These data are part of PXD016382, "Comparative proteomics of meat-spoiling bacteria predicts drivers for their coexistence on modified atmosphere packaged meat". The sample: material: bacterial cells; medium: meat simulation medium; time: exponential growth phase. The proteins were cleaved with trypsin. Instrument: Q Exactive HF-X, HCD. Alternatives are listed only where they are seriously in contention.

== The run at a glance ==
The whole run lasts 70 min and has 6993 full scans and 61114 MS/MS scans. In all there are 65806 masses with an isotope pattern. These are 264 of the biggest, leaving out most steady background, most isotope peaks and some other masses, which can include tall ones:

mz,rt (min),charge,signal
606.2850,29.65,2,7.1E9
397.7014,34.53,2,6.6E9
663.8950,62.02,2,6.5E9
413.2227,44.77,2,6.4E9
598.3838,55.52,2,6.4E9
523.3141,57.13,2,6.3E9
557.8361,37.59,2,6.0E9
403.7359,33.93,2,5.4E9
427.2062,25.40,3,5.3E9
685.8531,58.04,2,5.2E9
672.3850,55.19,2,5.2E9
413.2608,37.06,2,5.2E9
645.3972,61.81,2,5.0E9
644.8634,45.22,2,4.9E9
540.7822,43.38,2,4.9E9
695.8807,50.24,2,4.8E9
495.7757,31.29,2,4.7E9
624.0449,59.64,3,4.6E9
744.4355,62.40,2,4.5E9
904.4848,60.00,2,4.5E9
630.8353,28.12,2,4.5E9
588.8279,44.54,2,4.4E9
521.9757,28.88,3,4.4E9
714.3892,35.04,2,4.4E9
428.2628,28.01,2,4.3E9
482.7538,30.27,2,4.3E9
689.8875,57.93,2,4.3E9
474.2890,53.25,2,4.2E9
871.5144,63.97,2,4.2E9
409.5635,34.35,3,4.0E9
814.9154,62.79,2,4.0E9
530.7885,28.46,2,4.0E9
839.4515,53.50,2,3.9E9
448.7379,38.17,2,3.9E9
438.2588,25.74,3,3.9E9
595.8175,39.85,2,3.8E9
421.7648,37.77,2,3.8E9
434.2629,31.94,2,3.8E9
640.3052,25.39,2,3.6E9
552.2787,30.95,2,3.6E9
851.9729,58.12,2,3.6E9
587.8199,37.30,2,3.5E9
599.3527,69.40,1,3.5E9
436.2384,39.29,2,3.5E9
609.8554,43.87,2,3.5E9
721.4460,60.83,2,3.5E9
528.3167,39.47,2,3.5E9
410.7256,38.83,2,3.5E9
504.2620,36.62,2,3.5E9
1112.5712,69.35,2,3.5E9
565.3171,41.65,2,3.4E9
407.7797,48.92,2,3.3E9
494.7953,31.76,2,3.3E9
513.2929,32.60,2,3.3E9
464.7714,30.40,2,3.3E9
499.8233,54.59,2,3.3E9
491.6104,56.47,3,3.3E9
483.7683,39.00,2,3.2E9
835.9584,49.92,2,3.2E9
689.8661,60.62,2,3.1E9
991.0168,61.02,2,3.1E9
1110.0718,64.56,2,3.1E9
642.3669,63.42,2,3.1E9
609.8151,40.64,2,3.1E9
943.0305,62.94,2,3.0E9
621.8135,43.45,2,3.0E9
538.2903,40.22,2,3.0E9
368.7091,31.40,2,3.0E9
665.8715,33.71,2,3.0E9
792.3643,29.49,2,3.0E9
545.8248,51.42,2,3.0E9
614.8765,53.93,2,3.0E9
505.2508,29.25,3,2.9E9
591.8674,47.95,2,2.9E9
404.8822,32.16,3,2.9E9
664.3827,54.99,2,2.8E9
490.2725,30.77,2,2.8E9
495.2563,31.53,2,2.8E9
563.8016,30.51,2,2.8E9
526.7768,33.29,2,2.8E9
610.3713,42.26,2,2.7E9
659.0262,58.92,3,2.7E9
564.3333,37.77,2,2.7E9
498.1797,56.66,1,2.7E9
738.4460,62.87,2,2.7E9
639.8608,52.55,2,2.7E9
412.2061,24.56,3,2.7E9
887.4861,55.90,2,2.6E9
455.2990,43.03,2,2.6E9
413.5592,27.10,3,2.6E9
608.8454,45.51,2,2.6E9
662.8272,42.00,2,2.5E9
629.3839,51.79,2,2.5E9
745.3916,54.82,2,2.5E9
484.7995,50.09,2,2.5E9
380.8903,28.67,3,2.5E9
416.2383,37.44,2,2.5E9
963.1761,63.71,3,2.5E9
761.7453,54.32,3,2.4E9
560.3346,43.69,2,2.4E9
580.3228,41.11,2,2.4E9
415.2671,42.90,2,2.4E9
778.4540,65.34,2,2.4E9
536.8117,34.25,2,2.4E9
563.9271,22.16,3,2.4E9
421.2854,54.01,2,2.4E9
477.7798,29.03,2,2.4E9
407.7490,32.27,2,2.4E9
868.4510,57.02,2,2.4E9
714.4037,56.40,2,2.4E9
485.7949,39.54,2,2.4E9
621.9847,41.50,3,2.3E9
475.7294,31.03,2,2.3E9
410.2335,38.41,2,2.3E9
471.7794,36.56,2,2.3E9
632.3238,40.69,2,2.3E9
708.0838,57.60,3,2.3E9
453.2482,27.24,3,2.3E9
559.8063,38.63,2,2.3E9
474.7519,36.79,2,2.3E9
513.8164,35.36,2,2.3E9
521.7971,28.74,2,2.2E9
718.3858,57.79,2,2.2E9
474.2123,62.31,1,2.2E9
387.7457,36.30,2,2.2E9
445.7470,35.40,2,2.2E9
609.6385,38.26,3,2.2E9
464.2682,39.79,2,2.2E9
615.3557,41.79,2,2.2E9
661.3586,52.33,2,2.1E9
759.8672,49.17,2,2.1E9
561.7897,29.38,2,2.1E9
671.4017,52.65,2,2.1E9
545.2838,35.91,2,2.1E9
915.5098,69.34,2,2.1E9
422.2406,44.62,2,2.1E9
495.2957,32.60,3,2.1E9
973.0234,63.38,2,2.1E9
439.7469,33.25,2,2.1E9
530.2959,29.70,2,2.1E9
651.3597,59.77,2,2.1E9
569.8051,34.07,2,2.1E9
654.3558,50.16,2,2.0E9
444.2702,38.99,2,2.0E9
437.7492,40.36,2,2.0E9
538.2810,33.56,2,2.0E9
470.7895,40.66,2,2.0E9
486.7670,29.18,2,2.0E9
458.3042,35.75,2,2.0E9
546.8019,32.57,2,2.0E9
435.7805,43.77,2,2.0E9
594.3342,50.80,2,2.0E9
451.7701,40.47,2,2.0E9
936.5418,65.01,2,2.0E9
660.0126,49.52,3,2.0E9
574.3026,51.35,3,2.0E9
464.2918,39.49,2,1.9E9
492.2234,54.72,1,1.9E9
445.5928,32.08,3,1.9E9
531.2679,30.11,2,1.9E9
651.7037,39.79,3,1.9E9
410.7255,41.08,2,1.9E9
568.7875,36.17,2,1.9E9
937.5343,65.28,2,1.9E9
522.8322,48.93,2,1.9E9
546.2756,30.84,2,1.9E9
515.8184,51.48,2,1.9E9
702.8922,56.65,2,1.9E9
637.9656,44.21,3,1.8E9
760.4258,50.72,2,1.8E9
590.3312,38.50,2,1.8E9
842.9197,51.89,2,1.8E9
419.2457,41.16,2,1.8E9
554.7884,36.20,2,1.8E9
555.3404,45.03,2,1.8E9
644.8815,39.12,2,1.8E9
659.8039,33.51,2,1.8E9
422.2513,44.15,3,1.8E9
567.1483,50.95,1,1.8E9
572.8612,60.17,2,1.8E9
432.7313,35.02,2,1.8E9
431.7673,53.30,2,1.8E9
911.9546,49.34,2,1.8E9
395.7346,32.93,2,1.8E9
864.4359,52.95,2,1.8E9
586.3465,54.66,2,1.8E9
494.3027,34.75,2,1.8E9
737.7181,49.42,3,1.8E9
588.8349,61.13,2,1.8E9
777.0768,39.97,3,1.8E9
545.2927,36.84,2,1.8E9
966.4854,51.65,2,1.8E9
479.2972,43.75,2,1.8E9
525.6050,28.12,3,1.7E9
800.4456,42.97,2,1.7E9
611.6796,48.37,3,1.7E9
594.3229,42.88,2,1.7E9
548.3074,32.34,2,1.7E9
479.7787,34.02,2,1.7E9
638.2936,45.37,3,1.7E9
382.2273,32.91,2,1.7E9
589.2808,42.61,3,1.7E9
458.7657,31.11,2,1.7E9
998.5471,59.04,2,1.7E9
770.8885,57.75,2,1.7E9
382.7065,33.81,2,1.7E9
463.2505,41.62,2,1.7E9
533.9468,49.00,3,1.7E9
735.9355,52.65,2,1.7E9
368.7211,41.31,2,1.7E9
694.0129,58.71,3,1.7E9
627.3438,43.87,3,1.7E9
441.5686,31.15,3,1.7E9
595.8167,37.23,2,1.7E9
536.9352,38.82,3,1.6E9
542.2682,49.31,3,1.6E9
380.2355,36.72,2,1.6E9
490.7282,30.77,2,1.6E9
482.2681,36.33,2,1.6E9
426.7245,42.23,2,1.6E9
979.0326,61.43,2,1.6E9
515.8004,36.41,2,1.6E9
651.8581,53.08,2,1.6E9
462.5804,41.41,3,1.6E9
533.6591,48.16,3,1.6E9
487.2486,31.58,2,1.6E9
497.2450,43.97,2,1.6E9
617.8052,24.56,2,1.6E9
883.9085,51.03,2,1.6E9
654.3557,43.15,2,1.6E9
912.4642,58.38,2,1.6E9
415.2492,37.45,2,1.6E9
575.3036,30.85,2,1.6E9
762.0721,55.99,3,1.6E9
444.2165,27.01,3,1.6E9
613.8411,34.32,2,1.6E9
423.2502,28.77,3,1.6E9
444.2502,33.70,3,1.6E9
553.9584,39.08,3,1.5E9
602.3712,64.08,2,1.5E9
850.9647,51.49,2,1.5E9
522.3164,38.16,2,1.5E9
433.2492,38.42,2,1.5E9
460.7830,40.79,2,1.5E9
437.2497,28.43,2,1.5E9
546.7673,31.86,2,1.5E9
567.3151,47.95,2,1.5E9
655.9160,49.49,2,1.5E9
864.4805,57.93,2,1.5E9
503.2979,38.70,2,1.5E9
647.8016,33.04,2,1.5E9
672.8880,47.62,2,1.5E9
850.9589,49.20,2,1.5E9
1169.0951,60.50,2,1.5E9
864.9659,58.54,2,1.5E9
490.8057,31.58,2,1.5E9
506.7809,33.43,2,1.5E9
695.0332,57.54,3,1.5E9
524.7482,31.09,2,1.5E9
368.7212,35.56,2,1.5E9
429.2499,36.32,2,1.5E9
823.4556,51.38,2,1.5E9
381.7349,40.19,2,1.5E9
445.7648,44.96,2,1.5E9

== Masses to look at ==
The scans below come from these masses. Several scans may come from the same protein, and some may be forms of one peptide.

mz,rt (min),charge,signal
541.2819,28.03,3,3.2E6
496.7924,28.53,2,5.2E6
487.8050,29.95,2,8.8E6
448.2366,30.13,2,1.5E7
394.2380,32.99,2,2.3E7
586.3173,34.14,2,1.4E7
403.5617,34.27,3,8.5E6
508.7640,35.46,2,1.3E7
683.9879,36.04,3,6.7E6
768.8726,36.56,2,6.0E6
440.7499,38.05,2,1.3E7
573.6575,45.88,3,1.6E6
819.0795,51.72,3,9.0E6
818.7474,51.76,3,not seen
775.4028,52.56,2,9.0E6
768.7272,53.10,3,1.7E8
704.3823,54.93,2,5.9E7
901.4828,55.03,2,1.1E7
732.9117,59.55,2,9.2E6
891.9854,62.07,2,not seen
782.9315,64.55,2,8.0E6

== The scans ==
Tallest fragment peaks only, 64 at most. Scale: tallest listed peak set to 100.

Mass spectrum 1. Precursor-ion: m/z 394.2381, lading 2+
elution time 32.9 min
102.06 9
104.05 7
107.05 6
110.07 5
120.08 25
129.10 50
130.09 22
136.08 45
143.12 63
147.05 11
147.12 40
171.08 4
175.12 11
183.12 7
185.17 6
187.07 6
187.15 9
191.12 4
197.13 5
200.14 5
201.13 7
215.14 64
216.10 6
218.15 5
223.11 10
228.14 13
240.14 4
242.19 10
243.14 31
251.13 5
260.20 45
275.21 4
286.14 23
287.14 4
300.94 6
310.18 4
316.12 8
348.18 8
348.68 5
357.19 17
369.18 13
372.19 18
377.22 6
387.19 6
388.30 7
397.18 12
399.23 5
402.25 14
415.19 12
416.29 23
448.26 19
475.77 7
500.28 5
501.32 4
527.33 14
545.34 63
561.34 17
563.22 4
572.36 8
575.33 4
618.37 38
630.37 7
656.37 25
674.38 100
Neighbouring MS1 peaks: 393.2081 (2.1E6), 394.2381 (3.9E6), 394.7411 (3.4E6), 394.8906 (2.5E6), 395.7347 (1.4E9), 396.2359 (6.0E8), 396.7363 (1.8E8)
Hits: {"IEEGVLK": 0.85, "IEEVVAK": 0.10, "LEDGLIK": 0.05}
The evidence is split between these peptides.
Protein: DUF1189 domain-containing protein (CKN69_12320, A0A7Z8CWY2)
Peak labels, taking the likeliest candidate: y1 147.12 | y2 260.20 | y4 416.29 | y5 545.34 | y6 674.38 | b2 243.14 | y1-18 129.10 | y1-17 130.09 | y2-18 242.19 | y5-18 527.33 | y6-18 656.37 | a2 215.14 | int EG 187.07 | int EGV 286.14 | int EEG 316.12 | int EGVL 399.23 | int EEGV 415.19 | Imm-E 102.06

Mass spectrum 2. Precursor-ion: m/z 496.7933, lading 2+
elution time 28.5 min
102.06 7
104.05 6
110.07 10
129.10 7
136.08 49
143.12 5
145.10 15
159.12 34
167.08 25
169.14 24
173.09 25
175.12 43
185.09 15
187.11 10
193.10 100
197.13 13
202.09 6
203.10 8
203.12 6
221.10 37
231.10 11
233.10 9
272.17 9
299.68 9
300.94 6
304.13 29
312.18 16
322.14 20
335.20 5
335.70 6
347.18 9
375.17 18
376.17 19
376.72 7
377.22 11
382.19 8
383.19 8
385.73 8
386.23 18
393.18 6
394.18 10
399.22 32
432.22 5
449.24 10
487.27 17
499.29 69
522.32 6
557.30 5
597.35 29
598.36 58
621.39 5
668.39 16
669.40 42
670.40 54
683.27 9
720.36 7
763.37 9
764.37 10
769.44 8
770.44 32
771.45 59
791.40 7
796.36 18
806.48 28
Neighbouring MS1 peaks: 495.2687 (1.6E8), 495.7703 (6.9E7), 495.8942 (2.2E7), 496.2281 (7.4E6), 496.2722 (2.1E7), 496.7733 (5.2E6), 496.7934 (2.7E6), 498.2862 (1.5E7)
Hits: {"SVGGAVIHPR": 0.90}
Protein: NAD kinase (nadK, A0A2R7ZZC7)
Peak labels: y1 175.12 | y4 522.32 | y5 621.39 | y8 806.48 | b2 187.11 | a2 159.12 | Imm-H 110.07

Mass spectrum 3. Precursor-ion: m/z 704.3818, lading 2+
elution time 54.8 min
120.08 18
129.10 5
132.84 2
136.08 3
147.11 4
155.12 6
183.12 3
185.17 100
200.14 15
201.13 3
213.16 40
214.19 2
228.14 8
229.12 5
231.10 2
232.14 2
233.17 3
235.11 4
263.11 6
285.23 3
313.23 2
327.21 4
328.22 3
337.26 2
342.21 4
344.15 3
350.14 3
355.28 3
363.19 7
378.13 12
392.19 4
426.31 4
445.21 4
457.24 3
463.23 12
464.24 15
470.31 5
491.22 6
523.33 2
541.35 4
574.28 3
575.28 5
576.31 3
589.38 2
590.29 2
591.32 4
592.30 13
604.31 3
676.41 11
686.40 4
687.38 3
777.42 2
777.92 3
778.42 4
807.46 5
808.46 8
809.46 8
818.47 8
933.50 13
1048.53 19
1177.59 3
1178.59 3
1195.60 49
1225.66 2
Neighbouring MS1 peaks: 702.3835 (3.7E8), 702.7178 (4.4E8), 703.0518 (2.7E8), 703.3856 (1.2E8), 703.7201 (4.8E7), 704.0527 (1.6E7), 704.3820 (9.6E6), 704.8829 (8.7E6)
Hits: {"VIFDDLLQTSEK": 0.99}
Protein: Copper-binding protein (CKN69_07665, A0A7Z8G428)
Peak labels: y1 147.11 | y3 363.19 | y4 464.24 | y5 592.30 | y7 818.47 | y8 933.50 | y9 1048.53 | y10 1195.60 | b2 213.16 | b5 590.29 | y1-18 129.10 | y5-17 575.28 | y6-18 687.38 | y10-18 1177.59 | a2 185.17 | int DL-28 201.13 | int DL 229.12 | int FD-28 235.11 | int FD 263.11 | int DLL 342.21 | int DDL 344.15 | int FDD 378.13 | int IFDD 491.22 | Imm-F 120.08 | y10-18 isotope 1178.59

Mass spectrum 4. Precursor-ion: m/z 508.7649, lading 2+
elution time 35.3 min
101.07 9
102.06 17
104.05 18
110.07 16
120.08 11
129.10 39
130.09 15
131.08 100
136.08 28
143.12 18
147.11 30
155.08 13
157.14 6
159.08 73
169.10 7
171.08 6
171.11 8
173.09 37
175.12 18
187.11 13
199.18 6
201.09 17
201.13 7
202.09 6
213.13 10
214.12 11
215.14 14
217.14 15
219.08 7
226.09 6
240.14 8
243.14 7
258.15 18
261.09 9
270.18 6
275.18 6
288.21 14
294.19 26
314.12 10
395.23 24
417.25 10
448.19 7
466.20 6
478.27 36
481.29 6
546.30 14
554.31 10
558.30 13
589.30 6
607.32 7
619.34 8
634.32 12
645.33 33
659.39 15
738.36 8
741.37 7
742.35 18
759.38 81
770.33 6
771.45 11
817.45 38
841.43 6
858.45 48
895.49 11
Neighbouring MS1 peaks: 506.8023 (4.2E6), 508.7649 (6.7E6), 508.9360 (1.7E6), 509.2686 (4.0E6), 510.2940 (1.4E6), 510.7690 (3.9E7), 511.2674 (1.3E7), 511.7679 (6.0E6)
Hits: {"SAVNSYTFK": 0.99}
Protein: DUF1189 domain-containing protein (CKN69_12320, A0A7Z8CWY2)
Peak labels: y1 147.11 | y2 294.19 | y3 395.23 | y4 558.30 | y5 645.33 | y6 759.38 | y7 858.45 | b2 159.08 | b3 258.15 | y1-18 129.10 | y1-17 130.09 | y6-18 741.37 | y6-17 742.35 | b3-18 240.14 | a2 131.08 | int AV-28 143.12 | int AV 171.11 | int NS 202.09 | int VN 214.12 | int NSYT 466.20 | Imm-F 120.08 | Imm-Y 136.08

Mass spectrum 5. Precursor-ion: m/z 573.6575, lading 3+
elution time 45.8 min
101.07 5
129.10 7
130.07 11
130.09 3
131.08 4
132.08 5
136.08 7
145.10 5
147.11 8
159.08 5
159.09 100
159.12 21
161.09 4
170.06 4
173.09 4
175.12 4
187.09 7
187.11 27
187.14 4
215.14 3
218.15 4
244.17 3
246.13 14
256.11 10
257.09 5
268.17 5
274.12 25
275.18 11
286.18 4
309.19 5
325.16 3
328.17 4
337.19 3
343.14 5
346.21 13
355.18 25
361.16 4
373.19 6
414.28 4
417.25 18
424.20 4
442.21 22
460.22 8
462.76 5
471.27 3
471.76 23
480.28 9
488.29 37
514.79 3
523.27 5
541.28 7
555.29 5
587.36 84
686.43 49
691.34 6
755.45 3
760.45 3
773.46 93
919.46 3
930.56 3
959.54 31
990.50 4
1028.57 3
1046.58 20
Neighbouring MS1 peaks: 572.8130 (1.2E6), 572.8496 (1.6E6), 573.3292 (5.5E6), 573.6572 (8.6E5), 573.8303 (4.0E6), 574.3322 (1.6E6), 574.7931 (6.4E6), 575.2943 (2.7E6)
Hits: {"TSQYNIEEIVKPAVK": 0.60, "something unlisted": 0.40}
Protein: Cell wall anchor protein (CKN69_07280, A0A7Z8CYK6), if the peptide is right
Peak labels: y1 147.11 | y3^2+ 159.12 | y4 414.28 | y1-18 129.10 | y1-17 130.09 | a2 161.09 | Imm-Y 136.08

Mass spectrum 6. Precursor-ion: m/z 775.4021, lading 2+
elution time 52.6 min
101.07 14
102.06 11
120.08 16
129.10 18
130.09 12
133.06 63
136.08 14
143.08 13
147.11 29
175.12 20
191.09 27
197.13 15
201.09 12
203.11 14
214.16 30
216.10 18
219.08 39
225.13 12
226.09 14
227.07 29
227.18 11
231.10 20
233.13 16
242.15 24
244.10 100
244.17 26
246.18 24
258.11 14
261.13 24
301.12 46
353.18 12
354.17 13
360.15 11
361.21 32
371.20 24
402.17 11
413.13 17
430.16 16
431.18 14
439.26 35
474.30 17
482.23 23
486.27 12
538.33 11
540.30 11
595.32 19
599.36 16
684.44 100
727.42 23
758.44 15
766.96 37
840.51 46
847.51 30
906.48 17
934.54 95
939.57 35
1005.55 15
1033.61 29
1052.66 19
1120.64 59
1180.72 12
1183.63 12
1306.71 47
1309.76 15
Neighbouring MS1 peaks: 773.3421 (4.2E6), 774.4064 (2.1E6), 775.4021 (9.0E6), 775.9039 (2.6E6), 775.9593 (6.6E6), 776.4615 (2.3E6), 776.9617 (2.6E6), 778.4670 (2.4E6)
Hits: {"DQGESVSYPLLDVK": 0.99}
Protein: NAD kinase (nadK, A0A2R7ZZC7)
Peak labels: y1 147.11 | y2 246.18 | y3 361.21 | y4 474.30 | y6 684.44 | y7 847.51 | y8 934.54 | y9 1033.61 | y10 1120.64 | y12 1306.71 | b2 244.10 | b3 301.12 | b4 430.16 | y1-18 129.10 | y1-17 130.09 | b2-18 226.09 | b2-17 227.07 | a2 216.10 | a4 402.17 | int LL 227.18 | int YP-28 233.13 | int YP 261.13 | int PLLD 439.26 | int PLLDV 538.33 | Imm-Q 101.07 | Imm-E 102.06 | Imm-Y 136.08
Another precursor seems to contribute: QLEQLVIQLNQPK, 2+, precursor 775.96. Ions: b2 242.15 | y2 244.17 | b3 371.20 | y4 486.27 | y5 599.36 | y6 727.42 | y7 840.51 | y8 939.57 | y9 1052.66 | y10 1180.72 | y11 1309.76

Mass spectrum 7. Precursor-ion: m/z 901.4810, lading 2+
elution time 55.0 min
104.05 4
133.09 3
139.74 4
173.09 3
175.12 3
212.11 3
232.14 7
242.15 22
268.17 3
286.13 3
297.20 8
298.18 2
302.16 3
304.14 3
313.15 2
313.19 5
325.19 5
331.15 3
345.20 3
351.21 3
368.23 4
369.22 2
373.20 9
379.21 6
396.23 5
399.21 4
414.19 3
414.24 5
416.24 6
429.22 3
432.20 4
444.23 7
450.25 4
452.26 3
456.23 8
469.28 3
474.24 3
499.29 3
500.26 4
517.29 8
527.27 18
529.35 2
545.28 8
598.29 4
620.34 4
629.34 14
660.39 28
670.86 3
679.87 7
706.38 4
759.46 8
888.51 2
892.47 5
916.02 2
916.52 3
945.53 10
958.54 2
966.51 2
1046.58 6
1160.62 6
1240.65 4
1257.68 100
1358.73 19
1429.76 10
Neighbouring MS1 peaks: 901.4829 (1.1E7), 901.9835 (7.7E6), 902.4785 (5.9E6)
Hits: {"AGLMATPNTGEVPLAFGR": 0.99}
Protein: ABC transporter permease (CKN69_12585, A0A2R8A1M0)
Peak labels: y1 175.12 | y2 232.14 | y3 379.21 | y4 450.25 | y6 660.39 | y7 759.46 | y8 888.51 | y9 945.53 | y10 1046.58 | y11 1160.62 | y12 1257.68 | y12^2+ 629.34 | y13 1358.73 | y13^2+ 679.87 | y14 1429.76 | b3 242.15 | b4 373.20 | b5 444.23 | b6 545.28 | y12-17 1240.65 | y12-18^2+ 620.34 | y13-18^2+ 670.86 | y14-18^2+ 706.38 | b6-18 527.27 | a4 345.20 | a5 416.24 | a6 517.29 | precursor-18^2+ 892.47 | int AT 173.09 | int PN 212.11 | int MAT-18 286.13 | int GLM 302.16 | int MAT 304.14 | int TPN 313.15 | int PNTGEV 598.29 | Imm-M 104.05

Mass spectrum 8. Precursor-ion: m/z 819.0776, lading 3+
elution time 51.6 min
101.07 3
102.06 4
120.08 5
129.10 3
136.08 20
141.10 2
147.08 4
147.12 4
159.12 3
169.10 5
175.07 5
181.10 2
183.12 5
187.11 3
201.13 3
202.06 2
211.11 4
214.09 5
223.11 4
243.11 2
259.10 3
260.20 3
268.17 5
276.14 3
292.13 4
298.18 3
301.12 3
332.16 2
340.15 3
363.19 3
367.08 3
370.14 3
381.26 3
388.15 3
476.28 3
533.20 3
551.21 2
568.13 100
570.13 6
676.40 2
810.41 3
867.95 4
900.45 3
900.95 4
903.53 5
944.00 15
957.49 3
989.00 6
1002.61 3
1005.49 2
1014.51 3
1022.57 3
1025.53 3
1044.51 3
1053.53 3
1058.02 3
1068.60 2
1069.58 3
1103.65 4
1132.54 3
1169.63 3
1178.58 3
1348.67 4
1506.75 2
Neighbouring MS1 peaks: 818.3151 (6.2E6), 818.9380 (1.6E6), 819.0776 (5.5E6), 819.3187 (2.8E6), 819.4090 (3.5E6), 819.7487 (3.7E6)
Hits: {"VSYQDQVEEAHFFALNESTLK": 0.90}
Protein: NAD kinase (nadK, A0A2R7ZZC7) (or a close relative)
Peak labels: y1 147.12 | y2 260.20 | y9 1022.57 | y10 1169.63 | y13 1506.75 | y15^2+ 867.95 | y18^2+ 1053.53 | y20^2+ 1178.58 | b2 187.11 | y1-18 129.10 | y18-18^2+ 1044.51 | b2-18 169.10 | b3-18 332.16 | a2 159.12 | Imm-Q 101.07 | Imm-E 102.06 | Imm-F 120.08 | Imm-Y 136.08

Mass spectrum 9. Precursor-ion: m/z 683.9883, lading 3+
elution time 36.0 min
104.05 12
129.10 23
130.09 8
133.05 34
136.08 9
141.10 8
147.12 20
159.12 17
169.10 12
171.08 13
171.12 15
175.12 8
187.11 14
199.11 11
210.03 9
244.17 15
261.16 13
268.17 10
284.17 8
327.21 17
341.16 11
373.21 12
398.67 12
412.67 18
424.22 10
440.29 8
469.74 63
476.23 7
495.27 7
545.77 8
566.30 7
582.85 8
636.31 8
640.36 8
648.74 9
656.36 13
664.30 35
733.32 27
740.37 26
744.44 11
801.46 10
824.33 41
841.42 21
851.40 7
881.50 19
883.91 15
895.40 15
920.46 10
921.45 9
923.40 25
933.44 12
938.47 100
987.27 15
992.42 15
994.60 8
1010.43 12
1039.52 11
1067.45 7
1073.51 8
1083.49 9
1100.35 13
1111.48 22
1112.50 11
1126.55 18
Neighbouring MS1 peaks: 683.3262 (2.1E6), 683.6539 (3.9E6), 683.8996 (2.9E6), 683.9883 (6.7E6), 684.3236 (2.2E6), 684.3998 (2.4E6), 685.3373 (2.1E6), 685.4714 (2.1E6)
Hits: {"FRGDGMC(+57.02)VSTPTGSTAYNK via the M+1 peak": 0.99}
Protein: NAD kinase (nadK, A0A2R7ZZC7)
Peak labels: y1 147.12 | y2 261.16 | y3 424.22 | y4 495.27 | y7 740.37 | y8 841.42 | y9 938.47 | y9^2+ 469.74 | y10 1039.52 | y11 1126.55 | b4 476.23 | b6 664.30 | b7 824.33 | b7^2+ 412.67 | b8 923.40 | b9 1010.43 | b10 1111.48 | y1-18 129.10 | y1-17 130.09 | y9-18 920.46 | y9-17 921.45 | b9-18 992.42 | a8 895.40 | a10 1083.49 | int VS-28 159.12 | int VS-18 169.10 | int TP-28 171.12 | int VS 187.11 | int TP 199.11 | Imm-M 104.05 | Imm-C(cam) 133.05 | Imm-Y 136.08

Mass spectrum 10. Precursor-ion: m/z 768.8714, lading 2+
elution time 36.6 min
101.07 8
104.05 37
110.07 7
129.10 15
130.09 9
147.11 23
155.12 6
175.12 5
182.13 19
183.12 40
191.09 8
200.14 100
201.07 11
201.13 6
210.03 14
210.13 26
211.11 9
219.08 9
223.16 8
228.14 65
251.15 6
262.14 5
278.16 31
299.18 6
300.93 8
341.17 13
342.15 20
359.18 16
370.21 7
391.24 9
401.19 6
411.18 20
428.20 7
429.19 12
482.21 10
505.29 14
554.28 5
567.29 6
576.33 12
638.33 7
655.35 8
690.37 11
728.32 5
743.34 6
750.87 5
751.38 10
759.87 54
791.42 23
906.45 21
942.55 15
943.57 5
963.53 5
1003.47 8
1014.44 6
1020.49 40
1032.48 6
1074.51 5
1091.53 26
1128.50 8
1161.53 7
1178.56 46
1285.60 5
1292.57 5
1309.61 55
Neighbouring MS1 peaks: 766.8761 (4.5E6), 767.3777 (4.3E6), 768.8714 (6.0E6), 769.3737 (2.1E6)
Hits: {"QVMSANDTNANIMK": 0.99}
Protein: ABC transporter permease (CKN69_12585, A0A2R8A1M0)
Peak labels: y1 147.11 | y2 278.16 | y3 391.24 | y4 505.29 | y5 576.33 | y6 690.37 | y7 791.42 | y8 906.45 | y9 1020.49 | y10 1091.53 | y11 1178.56 | y12 1309.61 | b2 228.14 | b3 359.18 | y1-18 129.10 | y1-17 130.09 | y9-17 1003.47 | y10-17 1074.51 | y11-17 1161.53 | y12-17 1292.57 | b2-18 210.13 | b2-17 211.11 | b3-18 341.17 | b3-17 342.15 | b4-18 428.20 | b4-17 429.19 | b7-18 728.32 | b10-18 1014.44 | b11-18 1128.50 | a1 101.07 | a2 200.14 | precursor-18^2+ 759.87 | int MS-28 191.09 | int MS-18 201.07 | int MS 219.08 | int ANI 299.18 | Imm-M 104.05

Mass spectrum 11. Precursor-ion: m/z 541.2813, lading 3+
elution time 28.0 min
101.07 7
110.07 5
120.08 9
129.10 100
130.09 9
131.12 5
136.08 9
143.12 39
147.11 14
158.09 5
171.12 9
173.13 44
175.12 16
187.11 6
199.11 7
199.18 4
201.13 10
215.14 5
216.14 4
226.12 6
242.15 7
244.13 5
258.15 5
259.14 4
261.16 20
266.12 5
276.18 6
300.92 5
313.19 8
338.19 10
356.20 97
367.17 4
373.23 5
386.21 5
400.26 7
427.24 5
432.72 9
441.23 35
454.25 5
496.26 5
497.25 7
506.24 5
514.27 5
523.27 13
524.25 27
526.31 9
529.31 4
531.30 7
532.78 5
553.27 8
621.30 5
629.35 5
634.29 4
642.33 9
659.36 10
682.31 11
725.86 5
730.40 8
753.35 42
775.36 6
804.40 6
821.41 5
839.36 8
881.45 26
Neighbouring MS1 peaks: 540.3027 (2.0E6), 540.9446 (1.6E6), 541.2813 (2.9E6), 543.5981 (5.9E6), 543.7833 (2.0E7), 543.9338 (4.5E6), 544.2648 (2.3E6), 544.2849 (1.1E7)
Hits: {"GIFKENDSAQQQQK via the M+1 peak": 0.90}
Protein: ABC transporter permease (CKN69_12585, A0A2R8A1M0)
Peak labels: y1 147.11 | y4 531.30 | y5 659.36 | y6 730.40 | y12^2+ 725.86 | b2 171.12 | b7 804.40 | y1-18 129.10 | y1-17 130.09 | y2-17 258.15 | y3-17 386.21 | y4-17 514.27 | y5-17 642.33 | a2 143.12 | Imm-Q 101.07 | Imm-F 120.08

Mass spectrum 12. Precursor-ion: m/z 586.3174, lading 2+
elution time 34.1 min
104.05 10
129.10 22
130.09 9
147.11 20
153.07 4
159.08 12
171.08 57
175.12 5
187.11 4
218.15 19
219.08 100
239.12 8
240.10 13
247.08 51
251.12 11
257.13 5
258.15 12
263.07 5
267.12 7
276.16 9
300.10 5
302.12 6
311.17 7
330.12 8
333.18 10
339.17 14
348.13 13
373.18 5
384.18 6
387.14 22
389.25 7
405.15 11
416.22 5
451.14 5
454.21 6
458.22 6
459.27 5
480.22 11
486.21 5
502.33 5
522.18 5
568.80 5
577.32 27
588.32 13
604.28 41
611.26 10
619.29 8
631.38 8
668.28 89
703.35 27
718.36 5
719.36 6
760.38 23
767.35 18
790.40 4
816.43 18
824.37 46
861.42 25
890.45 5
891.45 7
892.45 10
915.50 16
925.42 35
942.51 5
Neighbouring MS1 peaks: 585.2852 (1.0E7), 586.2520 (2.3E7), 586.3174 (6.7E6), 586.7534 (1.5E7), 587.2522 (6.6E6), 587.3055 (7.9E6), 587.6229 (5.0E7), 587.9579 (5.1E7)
Hits: {"QQVLDEAVNR": 0.90}
Protein: ABC transporter permease (CKN69_12585, A0A2R8A1M0)
Peak labels: y1 175.12 | y4 459.27 | y5 588.32 | y6 703.35 | y7 816.43 | y8 915.50 | b2 257.13 | b2-18 239.12 | b2-17 240.10 | b3-17 339.17 | precursor-18^2+ 577.32
Another precursor seems to contribute: DMTGVGMM(+15.99)DAK, 2+, precursor 586.25. Ions: y1 147.11 | y2 218.15 | b2 247.08 | y3 333.18 | b3 348.13 | b4 405.15 | y4 480.22 | y5 611.26 | y6 668.28 | y7 767.35 | y8 824.37 | y9 925.42

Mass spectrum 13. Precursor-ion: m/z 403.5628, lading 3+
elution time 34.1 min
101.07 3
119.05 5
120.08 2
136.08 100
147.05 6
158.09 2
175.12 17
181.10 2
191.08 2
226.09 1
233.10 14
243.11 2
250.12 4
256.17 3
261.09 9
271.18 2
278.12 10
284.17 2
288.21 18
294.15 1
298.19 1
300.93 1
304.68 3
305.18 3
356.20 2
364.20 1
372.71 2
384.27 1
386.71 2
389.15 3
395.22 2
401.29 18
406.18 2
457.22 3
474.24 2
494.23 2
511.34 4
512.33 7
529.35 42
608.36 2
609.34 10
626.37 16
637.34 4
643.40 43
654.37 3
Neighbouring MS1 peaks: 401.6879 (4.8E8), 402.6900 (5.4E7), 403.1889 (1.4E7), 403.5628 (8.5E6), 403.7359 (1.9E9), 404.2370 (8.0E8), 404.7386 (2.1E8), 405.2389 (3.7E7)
Hits: no peptide assigned

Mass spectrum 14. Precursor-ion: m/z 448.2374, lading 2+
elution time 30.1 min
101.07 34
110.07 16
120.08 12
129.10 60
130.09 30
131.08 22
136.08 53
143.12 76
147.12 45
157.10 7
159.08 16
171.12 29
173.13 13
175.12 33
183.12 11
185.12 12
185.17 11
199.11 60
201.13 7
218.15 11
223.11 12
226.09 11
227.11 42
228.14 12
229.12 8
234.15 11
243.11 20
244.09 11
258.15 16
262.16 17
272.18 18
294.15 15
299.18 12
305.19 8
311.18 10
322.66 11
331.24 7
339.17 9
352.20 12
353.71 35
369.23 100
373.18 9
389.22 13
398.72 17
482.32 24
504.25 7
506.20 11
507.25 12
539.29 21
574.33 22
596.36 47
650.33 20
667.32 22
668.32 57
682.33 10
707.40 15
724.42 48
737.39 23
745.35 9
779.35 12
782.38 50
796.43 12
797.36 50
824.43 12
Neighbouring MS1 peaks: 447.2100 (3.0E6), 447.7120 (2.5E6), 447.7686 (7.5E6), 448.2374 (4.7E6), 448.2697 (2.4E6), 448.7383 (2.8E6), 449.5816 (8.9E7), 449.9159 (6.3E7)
Hits: {"ASYNELAK": 0.99}
Protein: ABC transporter permease (CKN69_12585, A0A2R8A1M0)
Peak labels: y1 147.12 | y2 218.15 | y3 331.24 | y5 574.33 | y6 737.39 | y7 824.43 | b2 159.08 | y1-18 129.10 | y1-17 130.09 | y2-17 201.13 | a2 131.08 | a3 294.15 | Imm-Y 136.08
Another precursor seems to contribute: AVQNLPPR, 2+, precursor 447.77. Ions: b2 171.12 | y1 175.12 | y2 272.18 | b3 299.18 | y3 369.23 | y4 482.32 | y5 596.36 | y6 724.42

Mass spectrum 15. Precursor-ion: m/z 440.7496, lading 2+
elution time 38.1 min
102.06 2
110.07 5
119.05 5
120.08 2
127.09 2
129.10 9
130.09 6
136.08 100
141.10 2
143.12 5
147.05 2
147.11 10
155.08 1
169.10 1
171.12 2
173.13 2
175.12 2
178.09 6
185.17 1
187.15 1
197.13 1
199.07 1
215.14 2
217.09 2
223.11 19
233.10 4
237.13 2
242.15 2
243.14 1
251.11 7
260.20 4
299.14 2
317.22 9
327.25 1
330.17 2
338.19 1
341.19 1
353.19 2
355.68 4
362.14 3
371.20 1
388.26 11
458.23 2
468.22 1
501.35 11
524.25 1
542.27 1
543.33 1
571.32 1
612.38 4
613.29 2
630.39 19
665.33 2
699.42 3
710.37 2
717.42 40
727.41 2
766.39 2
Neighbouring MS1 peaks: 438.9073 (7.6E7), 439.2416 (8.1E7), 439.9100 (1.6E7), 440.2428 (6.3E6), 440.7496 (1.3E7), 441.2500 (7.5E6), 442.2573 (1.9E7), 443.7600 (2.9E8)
Hits: {"YSELAGLK": 0.99}
Protein: a variant or close relative of DUF1189 domain-containing protein (CKN69_12320, A0A7Z8CWY2)
Peak labels: y1 147.11 | y2 260.20 | y3 317.22 | y4 388.26 | y5 501.35 | y6 630.39 | y7 717.42 | b2 251.11 | y1-18 129.10 | y1-17 130.09 | y6-18 612.38 | y7-18 699.42 | b2-18 233.10 | b3-18 362.14 | a2 223.11 | int GL-28 143.12 | int GL 171.12 | int SE-18 199.07 | int EL-28 215.14 | int SE 217.09 | int LAG 242.15 | int EL 243.14 | int SEL 330.17 | int ELAG 371.20 | Imm-E 102.06 | Imm-Y 136.08

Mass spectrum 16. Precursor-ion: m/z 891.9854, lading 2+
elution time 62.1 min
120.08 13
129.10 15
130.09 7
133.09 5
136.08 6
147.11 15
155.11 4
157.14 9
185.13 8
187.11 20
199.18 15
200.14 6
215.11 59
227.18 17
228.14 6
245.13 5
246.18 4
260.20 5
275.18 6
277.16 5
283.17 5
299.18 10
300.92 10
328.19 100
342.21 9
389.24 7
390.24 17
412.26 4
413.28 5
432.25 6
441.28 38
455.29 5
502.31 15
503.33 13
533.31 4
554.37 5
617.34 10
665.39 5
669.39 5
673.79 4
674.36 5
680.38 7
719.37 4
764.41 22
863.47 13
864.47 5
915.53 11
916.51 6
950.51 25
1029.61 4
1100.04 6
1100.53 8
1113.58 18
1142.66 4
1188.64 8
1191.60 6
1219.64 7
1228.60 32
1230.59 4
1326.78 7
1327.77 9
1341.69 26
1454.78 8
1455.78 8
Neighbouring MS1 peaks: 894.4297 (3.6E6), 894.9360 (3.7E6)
Hits: {"DVIILDYSVFDNQIK via the M+1 peak": 0.99}
Protein: ABC transporter permease (CKN69_12585, A0A2R8A1M0)
Peak labels: y1 147.11 | y2 260.20 | y4 502.31 | y5 617.34 | y6 764.41 | y7 863.47 | y8 950.51 | y9 1113.58 | y10 1228.60 | y11 1341.69 | y12 1454.78 | b2 215.11 | b3 328.19 | b4 441.28 | b5 554.37 | b6 669.39 | y1-18 129.10 | y1-17 130.09 | a2 187.11 | a4 413.28 | int II-28 199.18 | int II 227.18 | int ILD 342.21 | int IILD 455.29 | Imm-F 120.08 | Imm-Y 136.08 | y12 isotope 1455.78

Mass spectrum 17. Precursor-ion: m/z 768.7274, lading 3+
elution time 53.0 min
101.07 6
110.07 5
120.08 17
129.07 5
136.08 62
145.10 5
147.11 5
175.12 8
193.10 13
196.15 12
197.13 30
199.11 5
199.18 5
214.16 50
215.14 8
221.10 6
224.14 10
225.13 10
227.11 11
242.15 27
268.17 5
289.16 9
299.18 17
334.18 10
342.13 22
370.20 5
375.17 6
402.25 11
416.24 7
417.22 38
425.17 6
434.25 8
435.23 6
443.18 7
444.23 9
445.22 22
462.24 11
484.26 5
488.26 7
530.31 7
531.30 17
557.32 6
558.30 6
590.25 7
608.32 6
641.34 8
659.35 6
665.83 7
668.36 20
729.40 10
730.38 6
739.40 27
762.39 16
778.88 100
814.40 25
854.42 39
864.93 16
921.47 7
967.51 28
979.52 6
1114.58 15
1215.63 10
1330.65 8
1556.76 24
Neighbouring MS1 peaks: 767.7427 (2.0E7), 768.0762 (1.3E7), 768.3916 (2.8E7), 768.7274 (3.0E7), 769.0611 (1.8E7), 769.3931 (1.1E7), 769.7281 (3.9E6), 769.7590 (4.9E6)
Hits: none found

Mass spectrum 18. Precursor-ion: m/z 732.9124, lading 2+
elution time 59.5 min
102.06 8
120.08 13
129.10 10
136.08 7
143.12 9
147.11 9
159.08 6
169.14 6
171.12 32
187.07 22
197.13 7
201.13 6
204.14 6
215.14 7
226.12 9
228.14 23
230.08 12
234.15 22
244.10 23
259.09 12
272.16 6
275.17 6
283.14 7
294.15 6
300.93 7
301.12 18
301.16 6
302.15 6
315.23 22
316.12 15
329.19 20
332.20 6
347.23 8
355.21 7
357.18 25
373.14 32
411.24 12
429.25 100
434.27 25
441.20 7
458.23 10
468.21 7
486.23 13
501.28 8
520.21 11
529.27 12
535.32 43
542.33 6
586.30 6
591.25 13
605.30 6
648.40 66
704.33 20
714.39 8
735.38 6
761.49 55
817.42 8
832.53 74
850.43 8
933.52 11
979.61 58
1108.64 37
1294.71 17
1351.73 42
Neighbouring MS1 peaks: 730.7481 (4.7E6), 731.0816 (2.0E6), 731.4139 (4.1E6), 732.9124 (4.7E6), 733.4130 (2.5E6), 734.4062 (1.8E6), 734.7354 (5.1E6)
Hits: {"IGGEEFAILTSLSK": 0.99}
Protein: GGDEF domain-containing protein (CKN69_04780, A0A2R8A4D2)
Peak labels: y1 147.11 | y2 234.15 | y3 347.23 | y4 434.27 | y5 535.32 | y6 648.40 | y7 761.49 | y8 832.53 | y10 1108.64 | y12 1294.71 | y13 1351.73 | b2 171.12 | b3 228.14 | b4 357.18 | b5 486.23 | b7 704.33 | b8 817.42 | y1-18 129.10 | b5-18 468.21 | a2 143.12 | a4 329.19 | a5 458.23 | int GE-28 159.08 | int GE 187.07 | int LT-18 197.13 | int SL 201.13 | int LT 215.14 | int GGE 244.10 | int EE 259.09 | int GEE 316.12 | int FAI 332.20 | int GGEE 373.14 | Imm-E 102.06 | Imm-F 120.08

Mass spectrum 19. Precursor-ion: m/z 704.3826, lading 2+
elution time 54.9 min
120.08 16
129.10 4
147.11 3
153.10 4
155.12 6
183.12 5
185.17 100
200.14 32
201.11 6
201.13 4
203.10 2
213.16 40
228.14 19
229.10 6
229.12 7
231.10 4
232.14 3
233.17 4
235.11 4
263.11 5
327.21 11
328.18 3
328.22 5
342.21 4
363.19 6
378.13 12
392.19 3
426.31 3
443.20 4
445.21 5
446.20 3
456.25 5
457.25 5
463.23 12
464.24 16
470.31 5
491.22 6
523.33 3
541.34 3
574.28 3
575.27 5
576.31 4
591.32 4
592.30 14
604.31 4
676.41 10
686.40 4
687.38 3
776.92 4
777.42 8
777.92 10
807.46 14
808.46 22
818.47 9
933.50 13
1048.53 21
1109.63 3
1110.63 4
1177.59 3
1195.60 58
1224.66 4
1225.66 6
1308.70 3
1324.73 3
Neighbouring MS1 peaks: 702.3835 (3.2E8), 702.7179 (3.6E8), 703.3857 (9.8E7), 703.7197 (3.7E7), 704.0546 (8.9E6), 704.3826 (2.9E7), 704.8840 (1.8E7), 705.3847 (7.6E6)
The same precursor as scan 3 and at about the same time. The peaks in common include that scan's y1, y3, y4, y5, y7, y8, y9 and y10.
Hits: {"VIFDDLLQTSEK": 0.99}
Protein: Copper-binding protein (CKN69_07665, A0A7Z8G428)
Peak labels: y1 147.11 | y3 363.19 | y4 464.24 | y5 592.30 | y7 818.47 | y8 933.50 | y9 1048.53 | y10 1195.60 | y11 1308.70 | b2 213.16 | y1-18 129.10 | y5-17 575.27 | y6-18 687.38 | y10-18 1177.59 | b4-18 457.25 | a2 185.17 | int DL-28 201.13 | int DL 229.12 | int FD-28 235.11 | int FD 263.11 | int DLL 342.21 | int FDD 378.13 | int QTSE 446.20 | int IFDD 491.22 | Imm-F 120.08

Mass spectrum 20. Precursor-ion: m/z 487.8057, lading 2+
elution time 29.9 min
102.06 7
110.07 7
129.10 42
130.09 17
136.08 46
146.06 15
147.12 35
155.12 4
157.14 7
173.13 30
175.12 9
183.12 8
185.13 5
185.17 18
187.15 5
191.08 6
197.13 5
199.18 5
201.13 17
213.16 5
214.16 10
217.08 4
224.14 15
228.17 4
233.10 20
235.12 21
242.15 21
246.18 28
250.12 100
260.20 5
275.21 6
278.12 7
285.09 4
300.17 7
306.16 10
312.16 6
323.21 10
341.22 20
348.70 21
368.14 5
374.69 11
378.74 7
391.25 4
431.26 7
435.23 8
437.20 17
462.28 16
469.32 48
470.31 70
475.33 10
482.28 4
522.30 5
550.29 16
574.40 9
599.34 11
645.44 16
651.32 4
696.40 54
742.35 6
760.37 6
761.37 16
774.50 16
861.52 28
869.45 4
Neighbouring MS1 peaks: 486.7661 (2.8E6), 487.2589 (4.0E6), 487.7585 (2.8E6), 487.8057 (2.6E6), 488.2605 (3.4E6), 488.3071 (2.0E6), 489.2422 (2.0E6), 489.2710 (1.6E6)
Hits: {"LSEAVSLKK": 0.99}
Protein: DUF1189 domain-containing protein (CKN69_12320, A0A7Z8CWY2)
Peak labels: y1 147.12 | y2 275.21 | y4 475.33 | y5 574.40 | y6 645.44 | y8 861.52 | y8^2+ 431.26 | b2 201.13 | y1-18 129.10 | y1-17 130.09 | y7-18^2+ 378.74 | b2-18 183.12 | b3-18 312.16 | a2 173.13 | Imm-E 102.06

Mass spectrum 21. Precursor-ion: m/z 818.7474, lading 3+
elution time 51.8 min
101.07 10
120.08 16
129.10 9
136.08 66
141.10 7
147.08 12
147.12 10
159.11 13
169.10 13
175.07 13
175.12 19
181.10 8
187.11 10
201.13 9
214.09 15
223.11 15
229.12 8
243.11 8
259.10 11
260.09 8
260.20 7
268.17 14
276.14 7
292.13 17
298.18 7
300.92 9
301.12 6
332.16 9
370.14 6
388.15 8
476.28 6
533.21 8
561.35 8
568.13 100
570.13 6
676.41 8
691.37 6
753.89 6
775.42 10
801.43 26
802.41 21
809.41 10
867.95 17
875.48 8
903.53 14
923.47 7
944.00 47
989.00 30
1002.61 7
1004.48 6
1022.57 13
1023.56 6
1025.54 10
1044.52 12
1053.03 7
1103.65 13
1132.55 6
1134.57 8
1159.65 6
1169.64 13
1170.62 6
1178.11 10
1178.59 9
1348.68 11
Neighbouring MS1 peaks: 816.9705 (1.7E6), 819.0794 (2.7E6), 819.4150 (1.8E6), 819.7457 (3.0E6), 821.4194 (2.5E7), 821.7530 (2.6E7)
Hits: {"VSYQNQVEEAHFFALNESTLK": 0.99}
Protein: NAD kinase (nadK, A0A2R7ZZC7)
Peak labels: y1 147.12 | y2 260.20 | y6 691.37 | y9 1022.57 | y10 1169.64 | y13^2+ 753.89 | y15^2+ 867.95 | y17^2+ 989.00 | y18^2+ 1053.03 | y19^2+ 1134.57 | b2 187.11 | y1-18 129.10 | y14-18^2+ 809.41 | y16-17^2+ 923.47 | y18-17^2+ 1044.52 | b2-18 169.10 | b3-18 332.16 | a2 159.11 | Imm-Q 101.07 | Imm-F 120.08 | Imm-Y 136.08

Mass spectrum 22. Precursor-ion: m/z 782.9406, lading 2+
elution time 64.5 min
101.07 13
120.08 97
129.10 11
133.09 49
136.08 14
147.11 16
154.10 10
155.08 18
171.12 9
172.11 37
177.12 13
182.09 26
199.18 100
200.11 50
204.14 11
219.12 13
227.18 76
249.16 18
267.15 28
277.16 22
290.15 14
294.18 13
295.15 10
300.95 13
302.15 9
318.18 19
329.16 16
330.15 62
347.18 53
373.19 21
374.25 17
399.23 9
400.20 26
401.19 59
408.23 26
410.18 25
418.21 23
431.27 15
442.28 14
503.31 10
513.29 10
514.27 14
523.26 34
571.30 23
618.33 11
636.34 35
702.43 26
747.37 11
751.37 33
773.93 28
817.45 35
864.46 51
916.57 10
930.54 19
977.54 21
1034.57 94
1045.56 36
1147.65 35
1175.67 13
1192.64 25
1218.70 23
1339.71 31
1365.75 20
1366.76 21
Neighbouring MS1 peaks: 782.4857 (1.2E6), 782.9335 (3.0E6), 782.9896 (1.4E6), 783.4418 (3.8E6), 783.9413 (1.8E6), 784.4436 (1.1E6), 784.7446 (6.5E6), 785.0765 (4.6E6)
Hits: {"QAFALGILDIDNFK": 0.90}
Protein: GGDEF domain-containing protein (CKN69_04780, A0A2R8A4D2)
Peak labels: y1 147.11 | y2 294.18 | y3 408.23 | y4 523.26 | y5 636.34 | y6 751.37 | y7 864.46 | y8 977.54 | y9 1034.57 | y10 1147.65 | y11 1218.70 | y12 1365.75 | b2 200.11 | b3 347.18 | b4 418.21 | y1-18 129.10 | y2-17 277.16 | y5-18 618.33 | b2-18 182.09 | b3-18 329.16 | b3-17 330.15 | b4-18 400.20 | b4-17 401.19 | b5-18 513.29 | b5-17 514.27 | b6-17 571.30 | a1 101.07 | a2 172.11 | precursor-18^2+ 773.93 | int LG 171.12 | int IL-28 199.18 | int AF 219.12 | int IL 227.18 | int AFA 290.15 | int GILD 399.23 | Imm-F 120.08 | y12 isotope 1366.76

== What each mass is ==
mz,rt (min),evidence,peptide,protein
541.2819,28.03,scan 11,GIFKENDSAQQQQK via the M+1 peak,ABC transporter permease (A0A2R8A1M0)
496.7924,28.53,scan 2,SVGGAVIHPR,nadK
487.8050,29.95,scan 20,LSEAVSLKK,DUF1189 domain-containing protein (A0A7Z8CWY2)
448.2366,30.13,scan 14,ASYNELAK,ABC transporter permease (A0A2R8A1M0)
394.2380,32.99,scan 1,IEEGVLK,DUF1189 domain-containing protein (A0A7Z8CWY2)
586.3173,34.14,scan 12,QQVLDEAVNR,ABC transporter permease (A0A2R8A1M0)
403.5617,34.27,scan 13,unlabelled,-
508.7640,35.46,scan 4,SAVNSYTFK,DUF1189 domain-containing protein (A0A7Z8CWY2)
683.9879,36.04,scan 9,FRGDGMC(+57.02)VSTPTGSTAYNK via the M+1 peak,nadK
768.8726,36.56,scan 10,QVMSANDTNANIMK,ABC transporter permease (A0A2R8A1M0)
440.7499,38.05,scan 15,YSELAGLK,a variant or close relative of DUF1189 domain-containing protein (A0A7Z8CWY2)
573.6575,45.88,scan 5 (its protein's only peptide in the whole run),TSQYNIEEIVKPAVK (uncertain),"Cell wall anchor protein (A0A7Z8CYK6), if the peptide is right (rests on one peptide)"
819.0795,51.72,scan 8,VSYQDQVEEAHFFALNESTLK,nadK (or a close relative)
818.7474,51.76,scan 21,VSYQNQVEEAHFFALNESTLK,nadK
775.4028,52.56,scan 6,DQGESVSYPLLDVK,nadK
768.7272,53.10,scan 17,unlabelled,-
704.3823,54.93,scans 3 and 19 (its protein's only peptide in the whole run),VIFDDLLQTSEK,Copper-binding protein (A0A7Z8G428) (rests on one peptide)
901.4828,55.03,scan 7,AGLMATPNTGEVPLAFGR,ABC transporter permease (A0A2R8A1M0)
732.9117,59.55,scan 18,IGGEEFAILTSLSK,GGDEF domain-containing protein (A0A2R8A4D2)
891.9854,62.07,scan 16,DVIILDYSVFDNQIK via the M+1 peak,ABC transporter permease (A0A2R8A1M0)
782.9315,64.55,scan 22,QAFALGILDIDNFK,GGDEF domain-containing protein (A0A2R8A4D2)

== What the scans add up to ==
- Scans 1, 4, 15 and 20: 4 peptides of DUF1189 domain-containing protein (CKN69_12320, A0A7Z8CWY2) or of its close relatives.
- Scans 2, 6, 8, 9 and 21: 5 peptides of NAD kinase (nadK, A0A2R7ZZC7). These scans cover residues 93-127 and 147-175 of its 270 residues. 1 of the peptides could also come from a close relative.
- Scans 7, 10, 11, 12, 14 and 16: 6 peptides of ABC transporter permease (CKN69_12585, A0A2R8A1M0). These scans cover residues 47-60, 126-143, 153-167, 221-228, 246-255 and 265-278 of its 412 residues.
- Scans 18 and 22: 2 peptides of GGDEF domain-containing protein (CKN69_04780, A0A2R8A4D2). These scans cover residues 245-258 and 294-307 of its 381 residues.